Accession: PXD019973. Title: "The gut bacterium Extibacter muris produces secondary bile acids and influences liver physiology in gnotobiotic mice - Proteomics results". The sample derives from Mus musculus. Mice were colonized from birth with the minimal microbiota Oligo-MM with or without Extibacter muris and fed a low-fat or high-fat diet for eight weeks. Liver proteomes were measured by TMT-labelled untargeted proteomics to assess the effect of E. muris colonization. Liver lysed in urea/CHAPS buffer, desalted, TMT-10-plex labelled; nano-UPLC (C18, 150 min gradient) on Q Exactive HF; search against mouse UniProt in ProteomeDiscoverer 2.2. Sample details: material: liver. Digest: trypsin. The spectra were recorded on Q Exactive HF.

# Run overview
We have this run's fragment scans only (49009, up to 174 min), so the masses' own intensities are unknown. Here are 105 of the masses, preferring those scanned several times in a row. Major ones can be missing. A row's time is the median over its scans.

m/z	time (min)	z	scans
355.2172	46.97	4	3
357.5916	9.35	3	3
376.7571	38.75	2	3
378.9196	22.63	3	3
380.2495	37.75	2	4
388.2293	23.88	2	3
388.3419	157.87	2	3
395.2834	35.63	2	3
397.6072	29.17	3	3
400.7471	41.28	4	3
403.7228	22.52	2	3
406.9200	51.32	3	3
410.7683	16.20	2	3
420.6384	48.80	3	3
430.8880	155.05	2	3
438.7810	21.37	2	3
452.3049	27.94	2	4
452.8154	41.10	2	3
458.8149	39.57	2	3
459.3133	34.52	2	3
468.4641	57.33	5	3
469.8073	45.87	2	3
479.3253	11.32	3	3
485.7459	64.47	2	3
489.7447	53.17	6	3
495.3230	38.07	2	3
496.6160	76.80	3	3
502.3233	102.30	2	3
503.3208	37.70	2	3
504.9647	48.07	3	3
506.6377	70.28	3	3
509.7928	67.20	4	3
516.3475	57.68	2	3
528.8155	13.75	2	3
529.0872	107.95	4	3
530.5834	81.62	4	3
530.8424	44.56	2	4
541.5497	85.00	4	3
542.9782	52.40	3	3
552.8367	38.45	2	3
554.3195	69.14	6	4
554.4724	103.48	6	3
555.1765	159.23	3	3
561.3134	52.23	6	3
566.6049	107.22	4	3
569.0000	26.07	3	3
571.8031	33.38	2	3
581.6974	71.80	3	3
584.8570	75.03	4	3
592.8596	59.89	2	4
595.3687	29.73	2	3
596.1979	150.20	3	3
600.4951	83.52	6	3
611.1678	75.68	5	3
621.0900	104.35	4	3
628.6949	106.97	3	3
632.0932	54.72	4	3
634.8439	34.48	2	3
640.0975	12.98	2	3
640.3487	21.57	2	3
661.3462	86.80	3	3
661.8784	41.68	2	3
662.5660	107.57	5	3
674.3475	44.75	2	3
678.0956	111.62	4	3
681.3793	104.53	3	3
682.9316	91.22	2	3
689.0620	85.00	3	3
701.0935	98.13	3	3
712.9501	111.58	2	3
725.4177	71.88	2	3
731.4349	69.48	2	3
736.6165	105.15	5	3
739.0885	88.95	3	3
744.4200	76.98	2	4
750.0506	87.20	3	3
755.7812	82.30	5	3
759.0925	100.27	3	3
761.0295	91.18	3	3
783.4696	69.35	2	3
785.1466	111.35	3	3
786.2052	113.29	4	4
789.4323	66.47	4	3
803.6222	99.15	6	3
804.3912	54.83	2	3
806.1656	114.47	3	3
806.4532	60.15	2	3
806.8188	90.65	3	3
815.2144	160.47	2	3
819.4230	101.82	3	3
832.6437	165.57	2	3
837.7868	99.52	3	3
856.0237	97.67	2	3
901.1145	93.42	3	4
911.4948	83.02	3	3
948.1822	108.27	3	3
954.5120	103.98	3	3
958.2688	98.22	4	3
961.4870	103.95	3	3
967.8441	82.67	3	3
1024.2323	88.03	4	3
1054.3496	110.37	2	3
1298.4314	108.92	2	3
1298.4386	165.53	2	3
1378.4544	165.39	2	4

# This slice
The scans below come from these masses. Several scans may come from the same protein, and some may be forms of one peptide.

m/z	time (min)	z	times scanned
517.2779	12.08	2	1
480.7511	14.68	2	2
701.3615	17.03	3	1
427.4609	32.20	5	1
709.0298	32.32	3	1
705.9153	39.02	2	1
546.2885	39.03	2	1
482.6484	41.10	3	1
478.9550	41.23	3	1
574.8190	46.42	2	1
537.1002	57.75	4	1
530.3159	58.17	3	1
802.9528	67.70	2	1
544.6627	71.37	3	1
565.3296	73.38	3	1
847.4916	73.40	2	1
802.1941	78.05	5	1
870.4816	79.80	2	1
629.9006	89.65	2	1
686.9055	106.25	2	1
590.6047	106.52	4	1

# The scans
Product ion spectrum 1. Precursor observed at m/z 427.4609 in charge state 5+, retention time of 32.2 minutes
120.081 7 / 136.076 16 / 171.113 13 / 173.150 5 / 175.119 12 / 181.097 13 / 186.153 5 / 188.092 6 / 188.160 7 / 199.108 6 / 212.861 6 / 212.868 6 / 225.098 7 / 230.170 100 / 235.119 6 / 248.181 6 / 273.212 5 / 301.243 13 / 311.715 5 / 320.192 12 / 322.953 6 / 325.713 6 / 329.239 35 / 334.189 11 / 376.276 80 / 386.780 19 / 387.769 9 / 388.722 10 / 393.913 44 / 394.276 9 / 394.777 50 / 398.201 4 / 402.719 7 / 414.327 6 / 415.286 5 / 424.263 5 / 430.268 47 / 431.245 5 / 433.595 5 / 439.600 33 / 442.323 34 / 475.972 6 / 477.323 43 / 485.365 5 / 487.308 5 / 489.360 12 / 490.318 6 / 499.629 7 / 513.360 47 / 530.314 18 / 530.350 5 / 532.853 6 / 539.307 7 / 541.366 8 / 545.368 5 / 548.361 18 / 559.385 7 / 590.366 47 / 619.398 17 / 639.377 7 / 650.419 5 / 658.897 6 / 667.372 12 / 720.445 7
Call: [TMT6plex]-VIAHGK[TMT6plex]DHPTAATK[TMT6plex] (99%)
Protein: Pyruvate carboxylase, mitochondrial (Pc, Q05920)
Ions assigned:
171.11 PT-CO internal
181.10 PT-H2O internal
199.11 PT internal
230.17 intact tag
235.12 HP internal
301.24 a1
325.71 b4(2+)
329.24 b1
376.28 y1
393.91 b7(3+)
414.33 a2
415.29 GK[TMT6plex] internal
439.60 b8(3+)
442.32 b2
477.32 y2
485.37 a3
513.36 b3
530.31 GK[TMT6plex]D internal
530.35 y3-H2O
532.85 b6(2+)
548.36 y3
590.37 b7(2+)
619.40 y4
650.42 b4
658.90 b8(2+)
667.37 HGK[TMT6plex]D internal
720.45 y5

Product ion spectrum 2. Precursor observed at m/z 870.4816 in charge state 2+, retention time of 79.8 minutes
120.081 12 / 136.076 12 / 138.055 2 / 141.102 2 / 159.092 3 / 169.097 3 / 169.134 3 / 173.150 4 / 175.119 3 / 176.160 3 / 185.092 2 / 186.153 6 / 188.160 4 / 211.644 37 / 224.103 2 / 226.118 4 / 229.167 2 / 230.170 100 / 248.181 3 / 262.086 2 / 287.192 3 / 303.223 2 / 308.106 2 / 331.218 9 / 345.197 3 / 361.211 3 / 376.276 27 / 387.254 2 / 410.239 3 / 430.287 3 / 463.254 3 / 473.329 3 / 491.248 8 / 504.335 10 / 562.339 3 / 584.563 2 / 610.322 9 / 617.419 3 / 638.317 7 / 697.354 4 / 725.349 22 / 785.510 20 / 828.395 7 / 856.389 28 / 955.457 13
Call: [TMT6plex]-TC[Carbamidomethyl]FSMVPALQK[TMT6plex] (99%)
Protein: Isochorismatase domain-containing protein 2A (Isoc2a, P85094)
Ions assigned:
120.08 immonium F
141.10 PA-CO internal
169.10 PA internal
230.17 intact tag
303.22 a1
308.11 C[Carbamidomethyl]F internal
331.22 b1
376.28 y1
410.24 PALQ internal
463.25 a2
491.25 b2
504.34 y2
610.32 a3
617.42 y3
638.32 b3
697.35 a4
725.35 b4
785.51 y5
828.40 a5
856.39 b5
955.46 b6

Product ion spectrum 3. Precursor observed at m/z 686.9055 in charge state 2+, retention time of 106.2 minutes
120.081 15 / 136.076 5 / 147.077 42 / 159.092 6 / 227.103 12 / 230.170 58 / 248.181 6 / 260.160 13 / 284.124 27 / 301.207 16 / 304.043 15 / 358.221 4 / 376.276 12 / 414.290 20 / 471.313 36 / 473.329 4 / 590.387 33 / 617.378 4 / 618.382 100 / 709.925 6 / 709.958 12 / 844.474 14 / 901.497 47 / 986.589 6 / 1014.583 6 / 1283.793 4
Call: [TMT6plex]-ALGFPEGLVIQ (50%); or [TMT6plex]-ALGFPEGLVLQ (50%)
Protein: UV excision repair protein RAD23 homolog B (Rad23b, P54728)
Ions assigned (best match):
120.08 immonium F
147.08 y1
227.10 PE internal
230.17 intact tag
260.16 y2
284.12 PEG internal
301.21 b1
414.29 b2
471.31 b3
590.39 a4
618.38 b4
844.47 b6
901.50 b7
986.59 a8
1014.58 b8

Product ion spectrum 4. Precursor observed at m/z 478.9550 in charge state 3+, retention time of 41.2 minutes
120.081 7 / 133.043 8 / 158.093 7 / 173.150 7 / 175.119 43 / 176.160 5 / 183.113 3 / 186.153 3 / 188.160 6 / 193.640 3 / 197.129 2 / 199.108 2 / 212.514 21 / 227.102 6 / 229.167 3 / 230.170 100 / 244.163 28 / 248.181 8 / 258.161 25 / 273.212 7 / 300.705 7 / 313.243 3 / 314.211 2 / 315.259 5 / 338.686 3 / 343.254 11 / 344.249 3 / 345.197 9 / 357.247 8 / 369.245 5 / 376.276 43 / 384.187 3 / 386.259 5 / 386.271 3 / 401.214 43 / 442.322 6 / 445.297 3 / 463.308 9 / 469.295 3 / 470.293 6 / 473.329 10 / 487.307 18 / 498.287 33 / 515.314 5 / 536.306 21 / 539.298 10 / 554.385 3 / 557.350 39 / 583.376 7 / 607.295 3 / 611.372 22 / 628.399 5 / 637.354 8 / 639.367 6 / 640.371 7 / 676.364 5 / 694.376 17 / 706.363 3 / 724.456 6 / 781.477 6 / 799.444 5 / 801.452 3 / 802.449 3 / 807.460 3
Call: [TMT6plex]-REILGTC[Carbamidomethyl]K[TMT6plex] (99%)
Protein: Vinculin (Vcl, Q64727)
Ions assigned:
133.04 immonium C(cam)
193.64 b1(2+)
230.17 intact tag
258.16 b2(2+)
338.69 y4-H2O(2+)
376.28 y1
386.27 b1
498.29 b2-NH3
515.31 b2
536.31 y2
611.37 b3-NH3
628.40 b3
637.35 y3
676.36 y4-H2O
694.38 y4
724.46 b4-NH3
781.48 b5-NH3
807.46 y5

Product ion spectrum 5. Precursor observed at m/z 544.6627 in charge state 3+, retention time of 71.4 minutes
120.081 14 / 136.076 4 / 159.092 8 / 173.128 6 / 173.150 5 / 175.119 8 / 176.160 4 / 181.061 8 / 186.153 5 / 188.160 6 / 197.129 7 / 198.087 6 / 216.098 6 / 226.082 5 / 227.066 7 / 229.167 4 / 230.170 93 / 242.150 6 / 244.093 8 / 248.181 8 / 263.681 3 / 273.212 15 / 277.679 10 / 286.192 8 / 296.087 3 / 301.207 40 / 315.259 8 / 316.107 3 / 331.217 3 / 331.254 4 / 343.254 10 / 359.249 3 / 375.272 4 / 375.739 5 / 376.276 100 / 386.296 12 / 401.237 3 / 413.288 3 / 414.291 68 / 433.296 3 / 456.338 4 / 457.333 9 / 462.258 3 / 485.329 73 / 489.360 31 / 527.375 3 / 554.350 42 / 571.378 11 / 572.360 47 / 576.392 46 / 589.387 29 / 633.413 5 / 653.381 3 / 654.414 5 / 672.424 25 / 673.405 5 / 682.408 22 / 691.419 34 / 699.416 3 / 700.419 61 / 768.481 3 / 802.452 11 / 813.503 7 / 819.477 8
Call: [TMT6plex]-ALASQLQDSLK[TMT6plex] (99%)
Protein: Vinculin (Vcl, Q64727)
Ions assigned:
198.09 SQ-H2O internal
216.10 SQ internal
230.17 intact tag
242.15 QL internal
244.09 QD internal
273.21 a1
301.21 b1
359.25 y1-NH3
376.28 y1
386.30 a2
401.24 y5-H2O(2+)
414.29 b2
457.33 a3
485.33 b3
489.36 y2
554.35 b4-H2O
572.36 b4
576.39 y3
672.42 a5
673.41 y4-H2O
682.41 b5-H2O
691.42 y4
700.42 b5
802.45 y5-NH3
813.50 b6
819.48 y5

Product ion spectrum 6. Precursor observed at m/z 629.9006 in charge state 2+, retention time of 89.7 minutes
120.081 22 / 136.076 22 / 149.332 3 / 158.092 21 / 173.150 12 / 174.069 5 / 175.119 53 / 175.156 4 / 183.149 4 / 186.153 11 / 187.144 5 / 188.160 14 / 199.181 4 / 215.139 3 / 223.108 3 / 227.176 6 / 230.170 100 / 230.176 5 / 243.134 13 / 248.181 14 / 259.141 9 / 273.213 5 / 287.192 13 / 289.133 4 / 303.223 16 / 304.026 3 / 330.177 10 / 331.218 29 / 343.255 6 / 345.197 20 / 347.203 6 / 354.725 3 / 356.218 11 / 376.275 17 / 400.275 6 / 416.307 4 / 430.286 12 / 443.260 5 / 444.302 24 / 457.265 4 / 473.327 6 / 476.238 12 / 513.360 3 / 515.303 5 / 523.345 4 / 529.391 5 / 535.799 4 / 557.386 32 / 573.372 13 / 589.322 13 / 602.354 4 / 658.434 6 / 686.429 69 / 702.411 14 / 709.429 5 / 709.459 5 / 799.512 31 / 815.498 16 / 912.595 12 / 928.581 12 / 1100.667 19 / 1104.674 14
Call: [TMT6plex]-TLIEILATR (99%)
Protein: Annexin A6 (Anxa6, P14824)
Ions assigned:
158.09 y1-NH3
175.12 y1
199.18 LI-CO internal
215.14 IE-CO internal
227.18 LI internal
230.17 intact tag
243.13 IE internal
259.14 y2-NH3
287.19 y5(2+)
303.22 a1
330.18 y3-NH3
331.22 b1
347.20 y3
356.22 LIE internal
416.31 a2
443.26 y4-NH3
444.30 b2
529.39 a3
557.39 b3
573.37 y5
658.43 a4
686.43 b4
702.41 y6
799.51 b5
815.50 y7
912.60 b6
928.58 y8

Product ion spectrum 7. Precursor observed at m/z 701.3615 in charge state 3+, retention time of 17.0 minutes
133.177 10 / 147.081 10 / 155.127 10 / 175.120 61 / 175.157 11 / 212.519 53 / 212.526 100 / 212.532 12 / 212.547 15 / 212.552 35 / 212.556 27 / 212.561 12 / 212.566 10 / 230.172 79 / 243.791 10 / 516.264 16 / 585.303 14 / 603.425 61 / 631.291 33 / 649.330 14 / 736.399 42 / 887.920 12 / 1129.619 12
Call: no confident match

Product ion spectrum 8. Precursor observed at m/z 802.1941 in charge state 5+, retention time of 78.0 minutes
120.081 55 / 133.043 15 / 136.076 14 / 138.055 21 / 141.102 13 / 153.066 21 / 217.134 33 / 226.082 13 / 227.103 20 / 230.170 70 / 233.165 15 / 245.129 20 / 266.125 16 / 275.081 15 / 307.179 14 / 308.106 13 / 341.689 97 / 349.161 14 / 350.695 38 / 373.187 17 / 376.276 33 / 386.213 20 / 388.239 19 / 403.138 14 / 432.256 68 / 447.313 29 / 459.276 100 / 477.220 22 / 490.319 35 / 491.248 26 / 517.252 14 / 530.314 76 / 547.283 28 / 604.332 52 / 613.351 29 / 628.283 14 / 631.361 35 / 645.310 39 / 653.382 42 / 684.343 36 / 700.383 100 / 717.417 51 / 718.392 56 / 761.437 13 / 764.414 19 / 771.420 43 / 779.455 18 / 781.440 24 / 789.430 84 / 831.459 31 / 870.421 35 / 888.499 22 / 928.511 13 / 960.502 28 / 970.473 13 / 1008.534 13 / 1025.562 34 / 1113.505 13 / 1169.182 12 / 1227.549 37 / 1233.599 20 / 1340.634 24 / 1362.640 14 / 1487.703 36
Call: [TMT6plex]-SAAATSAVPAPNHQPEVFC[Carbamidomethyl]NQIFINNEWHDAVSR (90%)
Protein: Aldehyde dehydrogenase, mitochondrial (Aldh2, P47738)
Ions assigned:
120.08 immonium F
133.04 immonium C(cam)
227.10 PE internal
230.17 intact tag
266.13 HQ internal
275.08 C[Carbamidomethyl]N internal
308.11 FC[Carbamidomethyl] internal
349.16 PNH internal
388.24 b2
403.14 C[Carbamidomethyl]NQ internal
432.26 y4
459.28 b3
477.22 PNHQ internal
517.25 PAPNH internal
530.31 b4
547.28 y5
613.35 b5-H2O
631.36 b5
645.31 PAPNHQ internal
684.34 y6
700.38 b6-H2O
718.39 b6
761.44 a7
771.42 b7-H2O
789.43 b7
870.42 y7
888.50 b8
1113.51 y9
1227.55 y10
1340.63 y11
1487.70 y12

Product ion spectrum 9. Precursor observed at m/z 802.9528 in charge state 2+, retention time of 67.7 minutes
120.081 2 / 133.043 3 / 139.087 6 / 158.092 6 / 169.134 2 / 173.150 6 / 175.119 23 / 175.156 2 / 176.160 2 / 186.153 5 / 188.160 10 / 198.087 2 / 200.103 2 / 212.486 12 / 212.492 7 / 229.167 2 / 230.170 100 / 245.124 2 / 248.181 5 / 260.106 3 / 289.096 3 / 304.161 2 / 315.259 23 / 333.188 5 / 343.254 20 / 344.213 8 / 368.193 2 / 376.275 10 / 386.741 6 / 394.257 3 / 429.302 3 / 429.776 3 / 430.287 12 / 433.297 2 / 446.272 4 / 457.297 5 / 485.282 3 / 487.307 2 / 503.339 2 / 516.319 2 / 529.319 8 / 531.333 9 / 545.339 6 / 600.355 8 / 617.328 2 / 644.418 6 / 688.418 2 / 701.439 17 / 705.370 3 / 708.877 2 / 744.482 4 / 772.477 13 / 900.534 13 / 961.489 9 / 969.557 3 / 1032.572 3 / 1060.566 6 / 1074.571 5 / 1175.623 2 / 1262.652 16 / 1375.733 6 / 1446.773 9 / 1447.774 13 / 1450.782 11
Call: [TMT6plex]-LSTLGAQC[Carbamidomethyl]VIASR (99%)
Protein: 2,4-dienoyl-CoA reductase [(3E)-enoyl-CoA-producing], mitochondrial (Decr1, Q9CQ62)
Ions assigned:
133.04 immonium C(cam)
158.09 y1-NH3
175.12 y1
200.10 AQ internal
230.17 intact tag
245.12 y2-NH3
260.11 C[Carbamidomethyl]V internal
289.10 QC[Carbamidomethyl] internal
315.26 a1
333.19 y3
343.25 b1
430.29 b2
446.27 y4
503.34 a3
531.33 b3
545.34 y5
644.42 b4
701.44 b5
705.37 y6
744.48 a6
772.48 b6
900.53 b7
961.49 y9
1032.57 a8
1060.57 b8
1074.57 y10
1175.62 y11
1262.65 y12

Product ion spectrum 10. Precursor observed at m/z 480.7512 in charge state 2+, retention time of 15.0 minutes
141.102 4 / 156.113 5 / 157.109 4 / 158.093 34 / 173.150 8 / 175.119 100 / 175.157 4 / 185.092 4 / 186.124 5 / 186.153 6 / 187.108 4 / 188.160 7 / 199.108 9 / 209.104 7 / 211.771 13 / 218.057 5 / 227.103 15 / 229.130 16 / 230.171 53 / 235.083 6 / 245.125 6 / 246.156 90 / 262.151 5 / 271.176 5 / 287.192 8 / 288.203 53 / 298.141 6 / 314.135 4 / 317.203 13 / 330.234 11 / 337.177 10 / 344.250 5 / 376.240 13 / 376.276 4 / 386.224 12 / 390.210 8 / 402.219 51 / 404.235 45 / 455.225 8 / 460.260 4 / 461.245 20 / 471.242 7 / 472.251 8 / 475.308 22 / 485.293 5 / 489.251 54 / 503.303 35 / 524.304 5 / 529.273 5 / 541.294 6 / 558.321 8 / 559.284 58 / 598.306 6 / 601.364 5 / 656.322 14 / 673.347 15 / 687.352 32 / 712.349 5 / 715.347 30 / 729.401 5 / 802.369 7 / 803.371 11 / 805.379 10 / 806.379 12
Call: [TMT6plex]-GDSPEAR (99%)
Protein: Vinculin (Vcl, Q64727)
Ions assigned:
157.11 y1-H2O
158.09 y1-NH3
175.12 y1
185.09 SP internal
199.11 PE-CO internal
227.10 PE internal
229.13 y2-NH3
230.17 intact tag
246.16 y2
287.19 b1
298.14 PEA internal
314.14 SPE internal
402.22 b2
455.23 y4-NH3
471.24 b3-H2O
472.25 y4
489.25 b3
559.28 y5
687.35 a5
715.35 b5
Probably mixed in: [TMT6plex]-SSVPENHAQSR [z=3] - y2 262.15, y3 390.21, b2 404.24, y4 461.25, b3 503.30, y5 598.31, y6 712.35, b5 729.40

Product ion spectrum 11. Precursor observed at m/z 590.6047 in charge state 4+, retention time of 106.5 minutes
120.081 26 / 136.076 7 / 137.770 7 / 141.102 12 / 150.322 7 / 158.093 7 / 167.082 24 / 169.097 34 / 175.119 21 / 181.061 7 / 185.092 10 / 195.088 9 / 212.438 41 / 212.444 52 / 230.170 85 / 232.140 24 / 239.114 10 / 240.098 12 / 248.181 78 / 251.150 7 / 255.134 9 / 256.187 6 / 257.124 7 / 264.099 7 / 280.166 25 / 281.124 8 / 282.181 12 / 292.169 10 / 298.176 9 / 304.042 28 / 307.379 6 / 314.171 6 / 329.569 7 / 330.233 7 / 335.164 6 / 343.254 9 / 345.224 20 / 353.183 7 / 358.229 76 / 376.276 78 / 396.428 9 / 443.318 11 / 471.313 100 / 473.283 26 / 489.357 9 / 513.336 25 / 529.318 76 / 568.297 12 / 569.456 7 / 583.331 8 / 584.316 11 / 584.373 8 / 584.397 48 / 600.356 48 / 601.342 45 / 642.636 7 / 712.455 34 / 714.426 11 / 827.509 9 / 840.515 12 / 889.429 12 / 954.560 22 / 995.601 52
Call: [TMT6plex]-QIIQQNPSLLPALLQQIGR (99%)
Protein: UV excision repair protein RAD23 homolog B (Rad23b, P54728)
Ions assigned:
158.09 y1-NH3
175.12 y1
230.17 intact tag
232.14 y2
280.17 PSL-H2O internal
282.18 LPA internal
298.18 PSL internal
330.23 a1
345.22 y3
358.23 b1
443.32 a2
471.31 b2
473.28 y4
584.32 y5-NH3
584.40 b3
601.34 y5
712.46 b4
714.43 y6
827.51 y7
840.52 b5
954.56 b6
995.60 y9

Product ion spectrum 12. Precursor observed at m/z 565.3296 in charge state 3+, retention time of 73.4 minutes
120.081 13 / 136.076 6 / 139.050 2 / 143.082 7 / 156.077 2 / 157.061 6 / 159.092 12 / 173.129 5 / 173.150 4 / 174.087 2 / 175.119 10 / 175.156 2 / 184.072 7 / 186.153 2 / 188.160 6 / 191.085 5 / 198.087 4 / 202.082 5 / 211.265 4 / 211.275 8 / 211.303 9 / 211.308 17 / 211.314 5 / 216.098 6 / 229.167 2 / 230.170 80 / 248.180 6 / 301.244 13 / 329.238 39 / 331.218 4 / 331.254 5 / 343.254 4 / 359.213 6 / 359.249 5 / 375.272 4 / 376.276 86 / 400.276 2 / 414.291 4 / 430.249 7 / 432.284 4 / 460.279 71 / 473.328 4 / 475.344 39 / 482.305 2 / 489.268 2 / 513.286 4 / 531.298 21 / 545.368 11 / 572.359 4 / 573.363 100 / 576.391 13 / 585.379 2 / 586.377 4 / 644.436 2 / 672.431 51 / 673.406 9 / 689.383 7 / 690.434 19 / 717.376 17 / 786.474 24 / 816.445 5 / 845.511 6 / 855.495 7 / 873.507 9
Call: [TMT6plex]-VMLVNSMNTVK[TMT6plex] (99%)
Protein: Vinculin (Vcl, Q64727)
Ions assigned:
174.09 NS-CO internal
184.07 NS-H2O internal
198.09 NT-H2O internal
202.08 NS internal
216.10 NT internal
230.17 intact tag
301.24 a1
329.24 b1
359.25 y1-NH3
376.28 y1
432.28 a2
460.28 b2
475.34 y2
545.37 a3
573.36 b3
576.39 y3
644.44 a4
672.43 b4
673.41 y4-NH3
690.43 y4
786.47 b5
845.51 a6
855.50 b6-H2O
873.51 b6

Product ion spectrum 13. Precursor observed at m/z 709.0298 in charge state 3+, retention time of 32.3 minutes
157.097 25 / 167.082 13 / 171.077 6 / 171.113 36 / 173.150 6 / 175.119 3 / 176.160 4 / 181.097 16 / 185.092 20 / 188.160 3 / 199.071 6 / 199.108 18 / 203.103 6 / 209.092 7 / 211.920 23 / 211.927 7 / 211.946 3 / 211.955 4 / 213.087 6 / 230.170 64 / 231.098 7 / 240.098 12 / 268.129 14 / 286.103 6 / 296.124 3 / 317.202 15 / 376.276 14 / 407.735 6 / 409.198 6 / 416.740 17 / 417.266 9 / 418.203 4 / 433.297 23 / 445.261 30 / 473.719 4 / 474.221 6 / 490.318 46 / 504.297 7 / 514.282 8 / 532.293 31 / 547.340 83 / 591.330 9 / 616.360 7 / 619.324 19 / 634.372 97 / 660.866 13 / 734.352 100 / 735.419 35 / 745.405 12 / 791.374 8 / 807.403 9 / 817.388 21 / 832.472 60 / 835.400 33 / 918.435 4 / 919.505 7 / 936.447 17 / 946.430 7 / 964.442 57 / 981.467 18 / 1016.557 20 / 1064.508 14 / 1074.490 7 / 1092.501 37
Call: no reliable match

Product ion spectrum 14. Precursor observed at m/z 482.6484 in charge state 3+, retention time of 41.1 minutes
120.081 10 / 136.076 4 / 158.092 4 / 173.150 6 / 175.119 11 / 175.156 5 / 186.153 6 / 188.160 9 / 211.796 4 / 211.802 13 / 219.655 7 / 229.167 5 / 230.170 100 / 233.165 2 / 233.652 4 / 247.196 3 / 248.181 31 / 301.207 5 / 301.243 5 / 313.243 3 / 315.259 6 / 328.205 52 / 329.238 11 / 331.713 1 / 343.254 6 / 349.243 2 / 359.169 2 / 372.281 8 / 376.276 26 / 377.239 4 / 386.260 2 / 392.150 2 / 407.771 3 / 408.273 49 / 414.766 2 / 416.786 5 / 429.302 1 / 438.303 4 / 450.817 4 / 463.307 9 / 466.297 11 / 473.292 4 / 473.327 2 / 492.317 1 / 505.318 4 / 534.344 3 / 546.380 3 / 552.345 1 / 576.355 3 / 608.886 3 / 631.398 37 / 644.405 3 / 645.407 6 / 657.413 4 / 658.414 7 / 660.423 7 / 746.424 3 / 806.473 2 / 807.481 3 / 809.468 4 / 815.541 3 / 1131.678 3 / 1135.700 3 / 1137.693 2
Call: [TMT6plex]-IK[TMT6plex]DPASK[TMT6plex] (99%)
Protein: Lysosomal alpha-glucosidase (Gaa, P70699)
Ions assigned:
230.17 intact tag
315.26 a1
343.25 b1
376.28 y1
408.27 b3(2+)
463.31 y2
492.32 b5(2+)
534.34 y3
552.35 y6(2+)
631.40 y4
746.42 y5
815.54 b3

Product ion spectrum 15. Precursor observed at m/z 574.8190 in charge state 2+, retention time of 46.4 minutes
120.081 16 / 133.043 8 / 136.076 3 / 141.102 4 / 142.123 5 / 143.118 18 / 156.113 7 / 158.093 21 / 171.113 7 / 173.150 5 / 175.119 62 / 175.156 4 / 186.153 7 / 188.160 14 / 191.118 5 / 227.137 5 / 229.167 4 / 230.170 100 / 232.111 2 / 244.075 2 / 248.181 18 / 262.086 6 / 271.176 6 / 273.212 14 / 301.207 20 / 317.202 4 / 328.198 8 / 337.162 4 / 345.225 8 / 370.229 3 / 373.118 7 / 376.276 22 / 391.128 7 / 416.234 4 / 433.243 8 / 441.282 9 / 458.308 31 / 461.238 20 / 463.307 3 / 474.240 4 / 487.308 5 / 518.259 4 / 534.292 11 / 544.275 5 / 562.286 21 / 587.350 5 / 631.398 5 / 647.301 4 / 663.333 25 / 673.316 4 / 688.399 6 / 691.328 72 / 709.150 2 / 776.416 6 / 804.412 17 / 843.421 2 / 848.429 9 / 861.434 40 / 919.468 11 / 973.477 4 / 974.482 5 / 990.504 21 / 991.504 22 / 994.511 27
Call: [TMT6plex]-AC[Carbamidomethyl]TELGIR (99%)
Protein: Pyruvate carboxylase, mitochondrial (Pc, Q05920)
Ions assigned:
133.04 immonium C(cam)
143.12 LG-CO internal
158.09 y1-NH3
171.11 LG internal
175.12 y1
230.17 intact tag
244.08 C[Carbamidomethyl]T-H2O internal
262.09 C[Carbamidomethyl]T internal
271.18 y2-NH3
273.21 a1
301.21 b1
328.20 y3-NH3
345.23 y3
373.12 C[Carbamidomethyl]TE-H2O internal
391.13 C[Carbamidomethyl]TE internal
433.24 a2
441.28 y4-NH3
458.31 y4
461.24 b2
534.29 a3
544.28 b3-H2O
562.29 b3
587.35 y5
663.33 a4
673.32 b4-H2O
688.40 y6
691.33 b4
776.42 a5
804.41 b5
843.42 b6-H2O
848.43 y7
861.43 b6

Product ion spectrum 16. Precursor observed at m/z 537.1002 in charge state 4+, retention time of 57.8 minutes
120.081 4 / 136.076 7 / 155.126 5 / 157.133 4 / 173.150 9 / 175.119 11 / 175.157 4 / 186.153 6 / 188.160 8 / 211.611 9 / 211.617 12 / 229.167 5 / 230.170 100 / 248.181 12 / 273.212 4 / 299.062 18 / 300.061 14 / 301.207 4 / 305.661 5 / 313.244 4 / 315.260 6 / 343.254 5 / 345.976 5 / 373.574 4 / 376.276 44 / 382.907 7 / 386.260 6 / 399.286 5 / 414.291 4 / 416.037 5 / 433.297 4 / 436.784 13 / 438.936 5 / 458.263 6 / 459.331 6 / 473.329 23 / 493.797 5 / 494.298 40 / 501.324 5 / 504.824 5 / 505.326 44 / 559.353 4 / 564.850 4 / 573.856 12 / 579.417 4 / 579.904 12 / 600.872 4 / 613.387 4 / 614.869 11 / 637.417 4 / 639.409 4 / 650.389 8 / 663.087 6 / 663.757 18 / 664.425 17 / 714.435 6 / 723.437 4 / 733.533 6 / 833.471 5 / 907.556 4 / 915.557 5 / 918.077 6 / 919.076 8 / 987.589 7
Call: [TMT6plex]-LK[TMT6plex]GDDLQAIK[TMT6plex]K[TMT6plex] (99%)
Protein: Heterogeneous nuclear ribonucleoproteins C1/C2 (Hnrnpc, Q9Z204)
Ions assigned:
230.17 intact tag
315.26 a1
343.25 b1
376.28 y1
436.78 b4(2+)
459.33 y4(2+)
494.30 b5(2+)
579.90 y6(2+)
614.87 b7(2+)
637.42 y7(2+)
650.39 b8(2+)
714.44 y9-H2O(2+)
723.44 y9(2+)
733.53 y2
987.59 b5

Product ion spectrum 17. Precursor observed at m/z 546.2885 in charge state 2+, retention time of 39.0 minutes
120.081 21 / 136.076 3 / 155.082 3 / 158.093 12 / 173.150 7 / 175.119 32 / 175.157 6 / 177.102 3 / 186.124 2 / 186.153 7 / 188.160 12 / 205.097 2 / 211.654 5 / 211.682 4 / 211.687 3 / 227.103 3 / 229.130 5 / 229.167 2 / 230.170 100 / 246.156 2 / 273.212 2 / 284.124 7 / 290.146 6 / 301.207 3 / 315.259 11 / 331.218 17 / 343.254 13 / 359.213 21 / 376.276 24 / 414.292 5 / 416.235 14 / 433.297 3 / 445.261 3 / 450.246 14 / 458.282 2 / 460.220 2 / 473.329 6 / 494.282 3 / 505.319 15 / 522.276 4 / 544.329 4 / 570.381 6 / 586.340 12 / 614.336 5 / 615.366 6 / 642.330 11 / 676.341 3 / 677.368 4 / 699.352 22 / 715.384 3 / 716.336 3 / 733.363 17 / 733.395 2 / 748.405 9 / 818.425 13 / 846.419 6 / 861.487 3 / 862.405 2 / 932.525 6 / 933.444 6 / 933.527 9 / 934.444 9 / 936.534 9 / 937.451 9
Call: [TMT6plex]-EGPEGFAR (99%)
Protein: Pyruvate carboxylase, mitochondrial (Pc, Q05920)
Ions assigned:
120.08 immonium F
158.09 y1-NH3
175.12 y1
229.13 y2-NH3
230.17 intact tag
246.16 y2
284.12 GPE internal
290.15 y5(2+)
331.22 a1
359.21 b1
416.24 b2
450.25 y4
614.34 a4
642.33 b4
676.34 y6
699.35 b5
716.34 y7-NH3
733.36 y7
818.43 a6
846.42 b6

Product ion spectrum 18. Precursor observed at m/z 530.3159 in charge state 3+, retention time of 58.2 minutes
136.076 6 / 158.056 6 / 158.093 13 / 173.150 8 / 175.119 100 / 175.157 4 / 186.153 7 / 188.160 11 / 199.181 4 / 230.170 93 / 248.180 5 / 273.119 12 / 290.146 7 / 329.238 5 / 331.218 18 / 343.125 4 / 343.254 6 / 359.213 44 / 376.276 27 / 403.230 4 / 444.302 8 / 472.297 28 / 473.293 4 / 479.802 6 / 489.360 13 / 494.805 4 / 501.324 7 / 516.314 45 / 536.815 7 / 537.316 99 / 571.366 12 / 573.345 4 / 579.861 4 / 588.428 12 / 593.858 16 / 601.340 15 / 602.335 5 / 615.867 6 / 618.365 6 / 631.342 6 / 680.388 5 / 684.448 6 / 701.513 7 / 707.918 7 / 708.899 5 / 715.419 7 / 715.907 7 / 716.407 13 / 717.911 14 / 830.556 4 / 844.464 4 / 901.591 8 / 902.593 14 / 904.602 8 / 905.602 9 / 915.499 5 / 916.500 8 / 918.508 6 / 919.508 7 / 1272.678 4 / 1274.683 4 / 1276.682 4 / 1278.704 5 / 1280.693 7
Call: [TMT6plex]-ELEK[TMT6plex]DLIDR (99%)
Protein: Pyruvate carboxylase, mitochondrial (Pc, Q05920)
Ions assigned:
158.09 y1-NH3
175.12 y1
230.17 intact tag
273.12 y2-NH3
290.15 y2
331.22 a1
359.21 b1
403.23 y3
444.30 a2
472.30 b2
473.29 K[TMT6plex]D internal
479.80 b4(2+)
494.81 y6(2+)
516.31 y4
537.32 b5(2+)
573.35 a3
593.86 b6(2+)
601.34 b3
602.34 EK[TMT6plex]D internal
615.87 y8(2+)
631.34 y5
707.92 b8(2+)
715.42 LEK[TMT6plex]D internal

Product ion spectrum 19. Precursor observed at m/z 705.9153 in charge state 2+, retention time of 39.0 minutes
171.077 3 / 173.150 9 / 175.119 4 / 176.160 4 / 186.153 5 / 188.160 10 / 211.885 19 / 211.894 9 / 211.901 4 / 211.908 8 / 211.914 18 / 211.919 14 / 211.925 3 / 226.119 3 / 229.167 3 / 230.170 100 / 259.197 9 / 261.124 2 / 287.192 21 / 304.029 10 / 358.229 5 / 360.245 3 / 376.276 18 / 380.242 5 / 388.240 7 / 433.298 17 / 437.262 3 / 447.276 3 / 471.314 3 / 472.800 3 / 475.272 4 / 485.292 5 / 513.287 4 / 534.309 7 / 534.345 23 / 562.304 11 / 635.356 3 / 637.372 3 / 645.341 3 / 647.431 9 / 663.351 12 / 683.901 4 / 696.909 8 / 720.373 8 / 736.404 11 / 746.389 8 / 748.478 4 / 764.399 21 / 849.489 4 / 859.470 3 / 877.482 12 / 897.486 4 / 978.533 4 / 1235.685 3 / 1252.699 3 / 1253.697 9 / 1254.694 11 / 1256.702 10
Call: [TMT6plex]-GTSSTTITGK[TMT6plex] (99%)
Protein: Plasminogen (Plg, P20918)
Ions assigned:
230.17 intact tag
259.20 a1
287.19 b1
360.25 a2
376.28 y1
388.24 b2
433.30 y2
447.28 a3
475.27 b3
534.31 a4
534.35 y3
562.30 b4
635.36 a5
645.34 b5-H2O
647.43 y4
663.35 b5
696.91 prec-H2O(2+)
736.40 a6
746.39 b6-H2O
748.48 y5
764.40 b6
849.49 a7
859.47 b7-H2O
877.48 b7
978.53 b8

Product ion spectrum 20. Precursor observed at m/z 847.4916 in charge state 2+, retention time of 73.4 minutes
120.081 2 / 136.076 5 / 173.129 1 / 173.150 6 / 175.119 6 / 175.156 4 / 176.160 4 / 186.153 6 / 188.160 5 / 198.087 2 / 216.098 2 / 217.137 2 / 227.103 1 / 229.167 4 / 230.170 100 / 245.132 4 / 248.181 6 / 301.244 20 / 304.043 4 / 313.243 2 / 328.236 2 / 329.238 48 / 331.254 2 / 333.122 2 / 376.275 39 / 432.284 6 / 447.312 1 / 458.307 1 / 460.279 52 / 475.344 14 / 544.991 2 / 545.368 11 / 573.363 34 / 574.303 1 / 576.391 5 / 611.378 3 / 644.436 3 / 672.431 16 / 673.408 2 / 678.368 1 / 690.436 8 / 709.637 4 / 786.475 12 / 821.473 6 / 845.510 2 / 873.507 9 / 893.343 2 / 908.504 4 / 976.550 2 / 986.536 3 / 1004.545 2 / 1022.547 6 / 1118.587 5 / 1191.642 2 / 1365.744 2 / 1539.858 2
The same neutral mass as scan 12, at another charge and at about the same time. The peaks in common include scan 12's b3, b4, b5, b6, y1, y2, y3 and y4.
Call: [TMT6plex]-VMLVNSMNTVK[TMT6plex] (99%)
Protein: Vinculin (Vcl, Q64727)
Ions assigned:
198.09 NT-H2O internal
216.10 NT internal
217.14 ML-CO internal
230.17 intact tag
245.13 ML internal
301.24 a1
329.24 b1
333.12 NSM internal
376.28 y1
432.28 a2
460.28 b2
475.34 y2
545.37 a3
573.36 b3
576.39 y3
644.44 a4
672.43 b4
673.41 y4-NH3
690.44 y4
786.48 b5
821.47 y5
845.51 a6
873.51 b6
908.50 y6
976.55 a7
986.54 b7-H2O
1004.55 b7
1022.55 y7
1118.59 b8
1365.74 y10

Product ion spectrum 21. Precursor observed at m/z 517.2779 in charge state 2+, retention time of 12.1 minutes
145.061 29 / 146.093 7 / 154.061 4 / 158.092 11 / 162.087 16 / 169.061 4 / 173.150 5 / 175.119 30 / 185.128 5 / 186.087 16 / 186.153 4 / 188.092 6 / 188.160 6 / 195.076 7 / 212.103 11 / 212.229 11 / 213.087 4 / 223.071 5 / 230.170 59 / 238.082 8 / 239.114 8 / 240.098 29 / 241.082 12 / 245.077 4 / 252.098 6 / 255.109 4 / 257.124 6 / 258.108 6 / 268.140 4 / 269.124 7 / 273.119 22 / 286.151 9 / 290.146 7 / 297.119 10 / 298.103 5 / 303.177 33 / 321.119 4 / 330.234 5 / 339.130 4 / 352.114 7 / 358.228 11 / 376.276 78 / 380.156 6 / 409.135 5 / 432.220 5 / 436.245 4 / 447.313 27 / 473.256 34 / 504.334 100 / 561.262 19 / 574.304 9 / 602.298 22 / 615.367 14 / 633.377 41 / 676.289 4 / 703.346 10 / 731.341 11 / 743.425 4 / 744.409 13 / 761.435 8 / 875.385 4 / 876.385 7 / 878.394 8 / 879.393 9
Call: SGQQEGAK[TMT6plex] (99%)
Protein: Aldehyde dehydrogenase, mitochondrial (Aldh2, P47738)
Ions assigned:
145.06 b2
230.17 intact tag
240.10 EGA-H2O internal
255.11 b3-H2O
258.11 EGA internal
273.12 b3
376.28 y1
436.25 y6-H2O(2+)
447.31 y2
504.33 y3
615.37 y4-H2O
633.38 y4
743.43 y5-H2O
744.41 y5-NH3
761.44 y5

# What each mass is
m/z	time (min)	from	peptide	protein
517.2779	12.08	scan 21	SGQQEGAK[TMT6plex]	Aldh2
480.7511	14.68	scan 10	[TMT6plex]-GDSPEAR	Vcl
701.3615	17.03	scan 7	unassigned	-
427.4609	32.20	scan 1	[TMT6plex]-VIAHGK[TMT6plex]DHPTAATK[TMT6plex]	Pc
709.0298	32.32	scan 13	unassigned	-
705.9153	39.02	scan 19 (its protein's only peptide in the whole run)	[TMT6plex]-GTSSTTITGK[TMT6plex]	Plg (rests on one peptide)
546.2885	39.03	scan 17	[TMT6plex]-EGPEGFAR	Pc
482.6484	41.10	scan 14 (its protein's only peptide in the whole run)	[TMT6plex]-IK[TMT6plex]DPASK[TMT6plex]	Gaa (rests on one peptide)
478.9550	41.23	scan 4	[TMT6plex]-REILGTC[Carbamidomethyl]K[TMT6plex]	Vcl
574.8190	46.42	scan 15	[TMT6plex]-AC[Carbamidomethyl]TELGIR	Pc
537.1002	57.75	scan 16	[TMT6plex]-LK[TMT6plex]GDDLQAIK[TMT6plex]K[TMT6plex]	Hnrnpc
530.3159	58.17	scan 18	[TMT6plex]-ELEK[TMT6plex]DLIDR	Pc
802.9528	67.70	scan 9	[TMT6plex]-LSTLGAQC[Carbamidomethyl]VIASR	Decr1
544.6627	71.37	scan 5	[TMT6plex]-ALASQLQDSLK[TMT6plex]	Vcl
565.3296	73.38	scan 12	[TMT6plex]-VMLVNSMNTVK[TMT6plex]	Vcl
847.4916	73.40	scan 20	[TMT6plex]-VMLVNSMNTVK[TMT6plex]	Vcl
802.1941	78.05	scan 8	[TMT6plex]-SAAATSAVPAPNHQPEVFC[Carbamidomethyl]NQIFINNEWHDAVSR	Aldh2
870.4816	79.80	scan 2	[TMT6plex]-TC[Carbamidomethyl]FSMVPALQK[TMT6plex]	Isoc2a
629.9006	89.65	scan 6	[TMT6plex]-TLIEILATR	Anxa6
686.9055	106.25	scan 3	[TMT6plex]-ALGFPEGLVIQ (I or L uncertain)	Rad23b
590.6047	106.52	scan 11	[TMT6plex]-QIIQQNPSLLPALLQQIGR	Rad23b

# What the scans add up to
- Scans 1, 15, 17 and 18: 4 peptides of Pyruvate carboxylase, mitochondrial (Pc, Q05920). These scans cover residues 55-62, 429-442, 548-555 and 989-997 of its 1178 residues.
- Scans 3 and 11: 2 peptides of UV excision repair protein RAD23 homolog B (Rad23b, P54728). These scans cover residues 290-308 and 382-392 of its 416 residues.
- Scans 4, 5, 10, 12 and 20: 4 peptides of Vinculin (Vcl, Q64727). These scans cover residues 189-199, 319-326, 454-460 and 571-581 of its 1066 residues.
- Scans 8 and 21: 2 peptides of Aldehyde dehydrogenase, mitochondrial (Aldh2, P47738). These scans cover residues 20-53 and 378-385 of its 519 residues.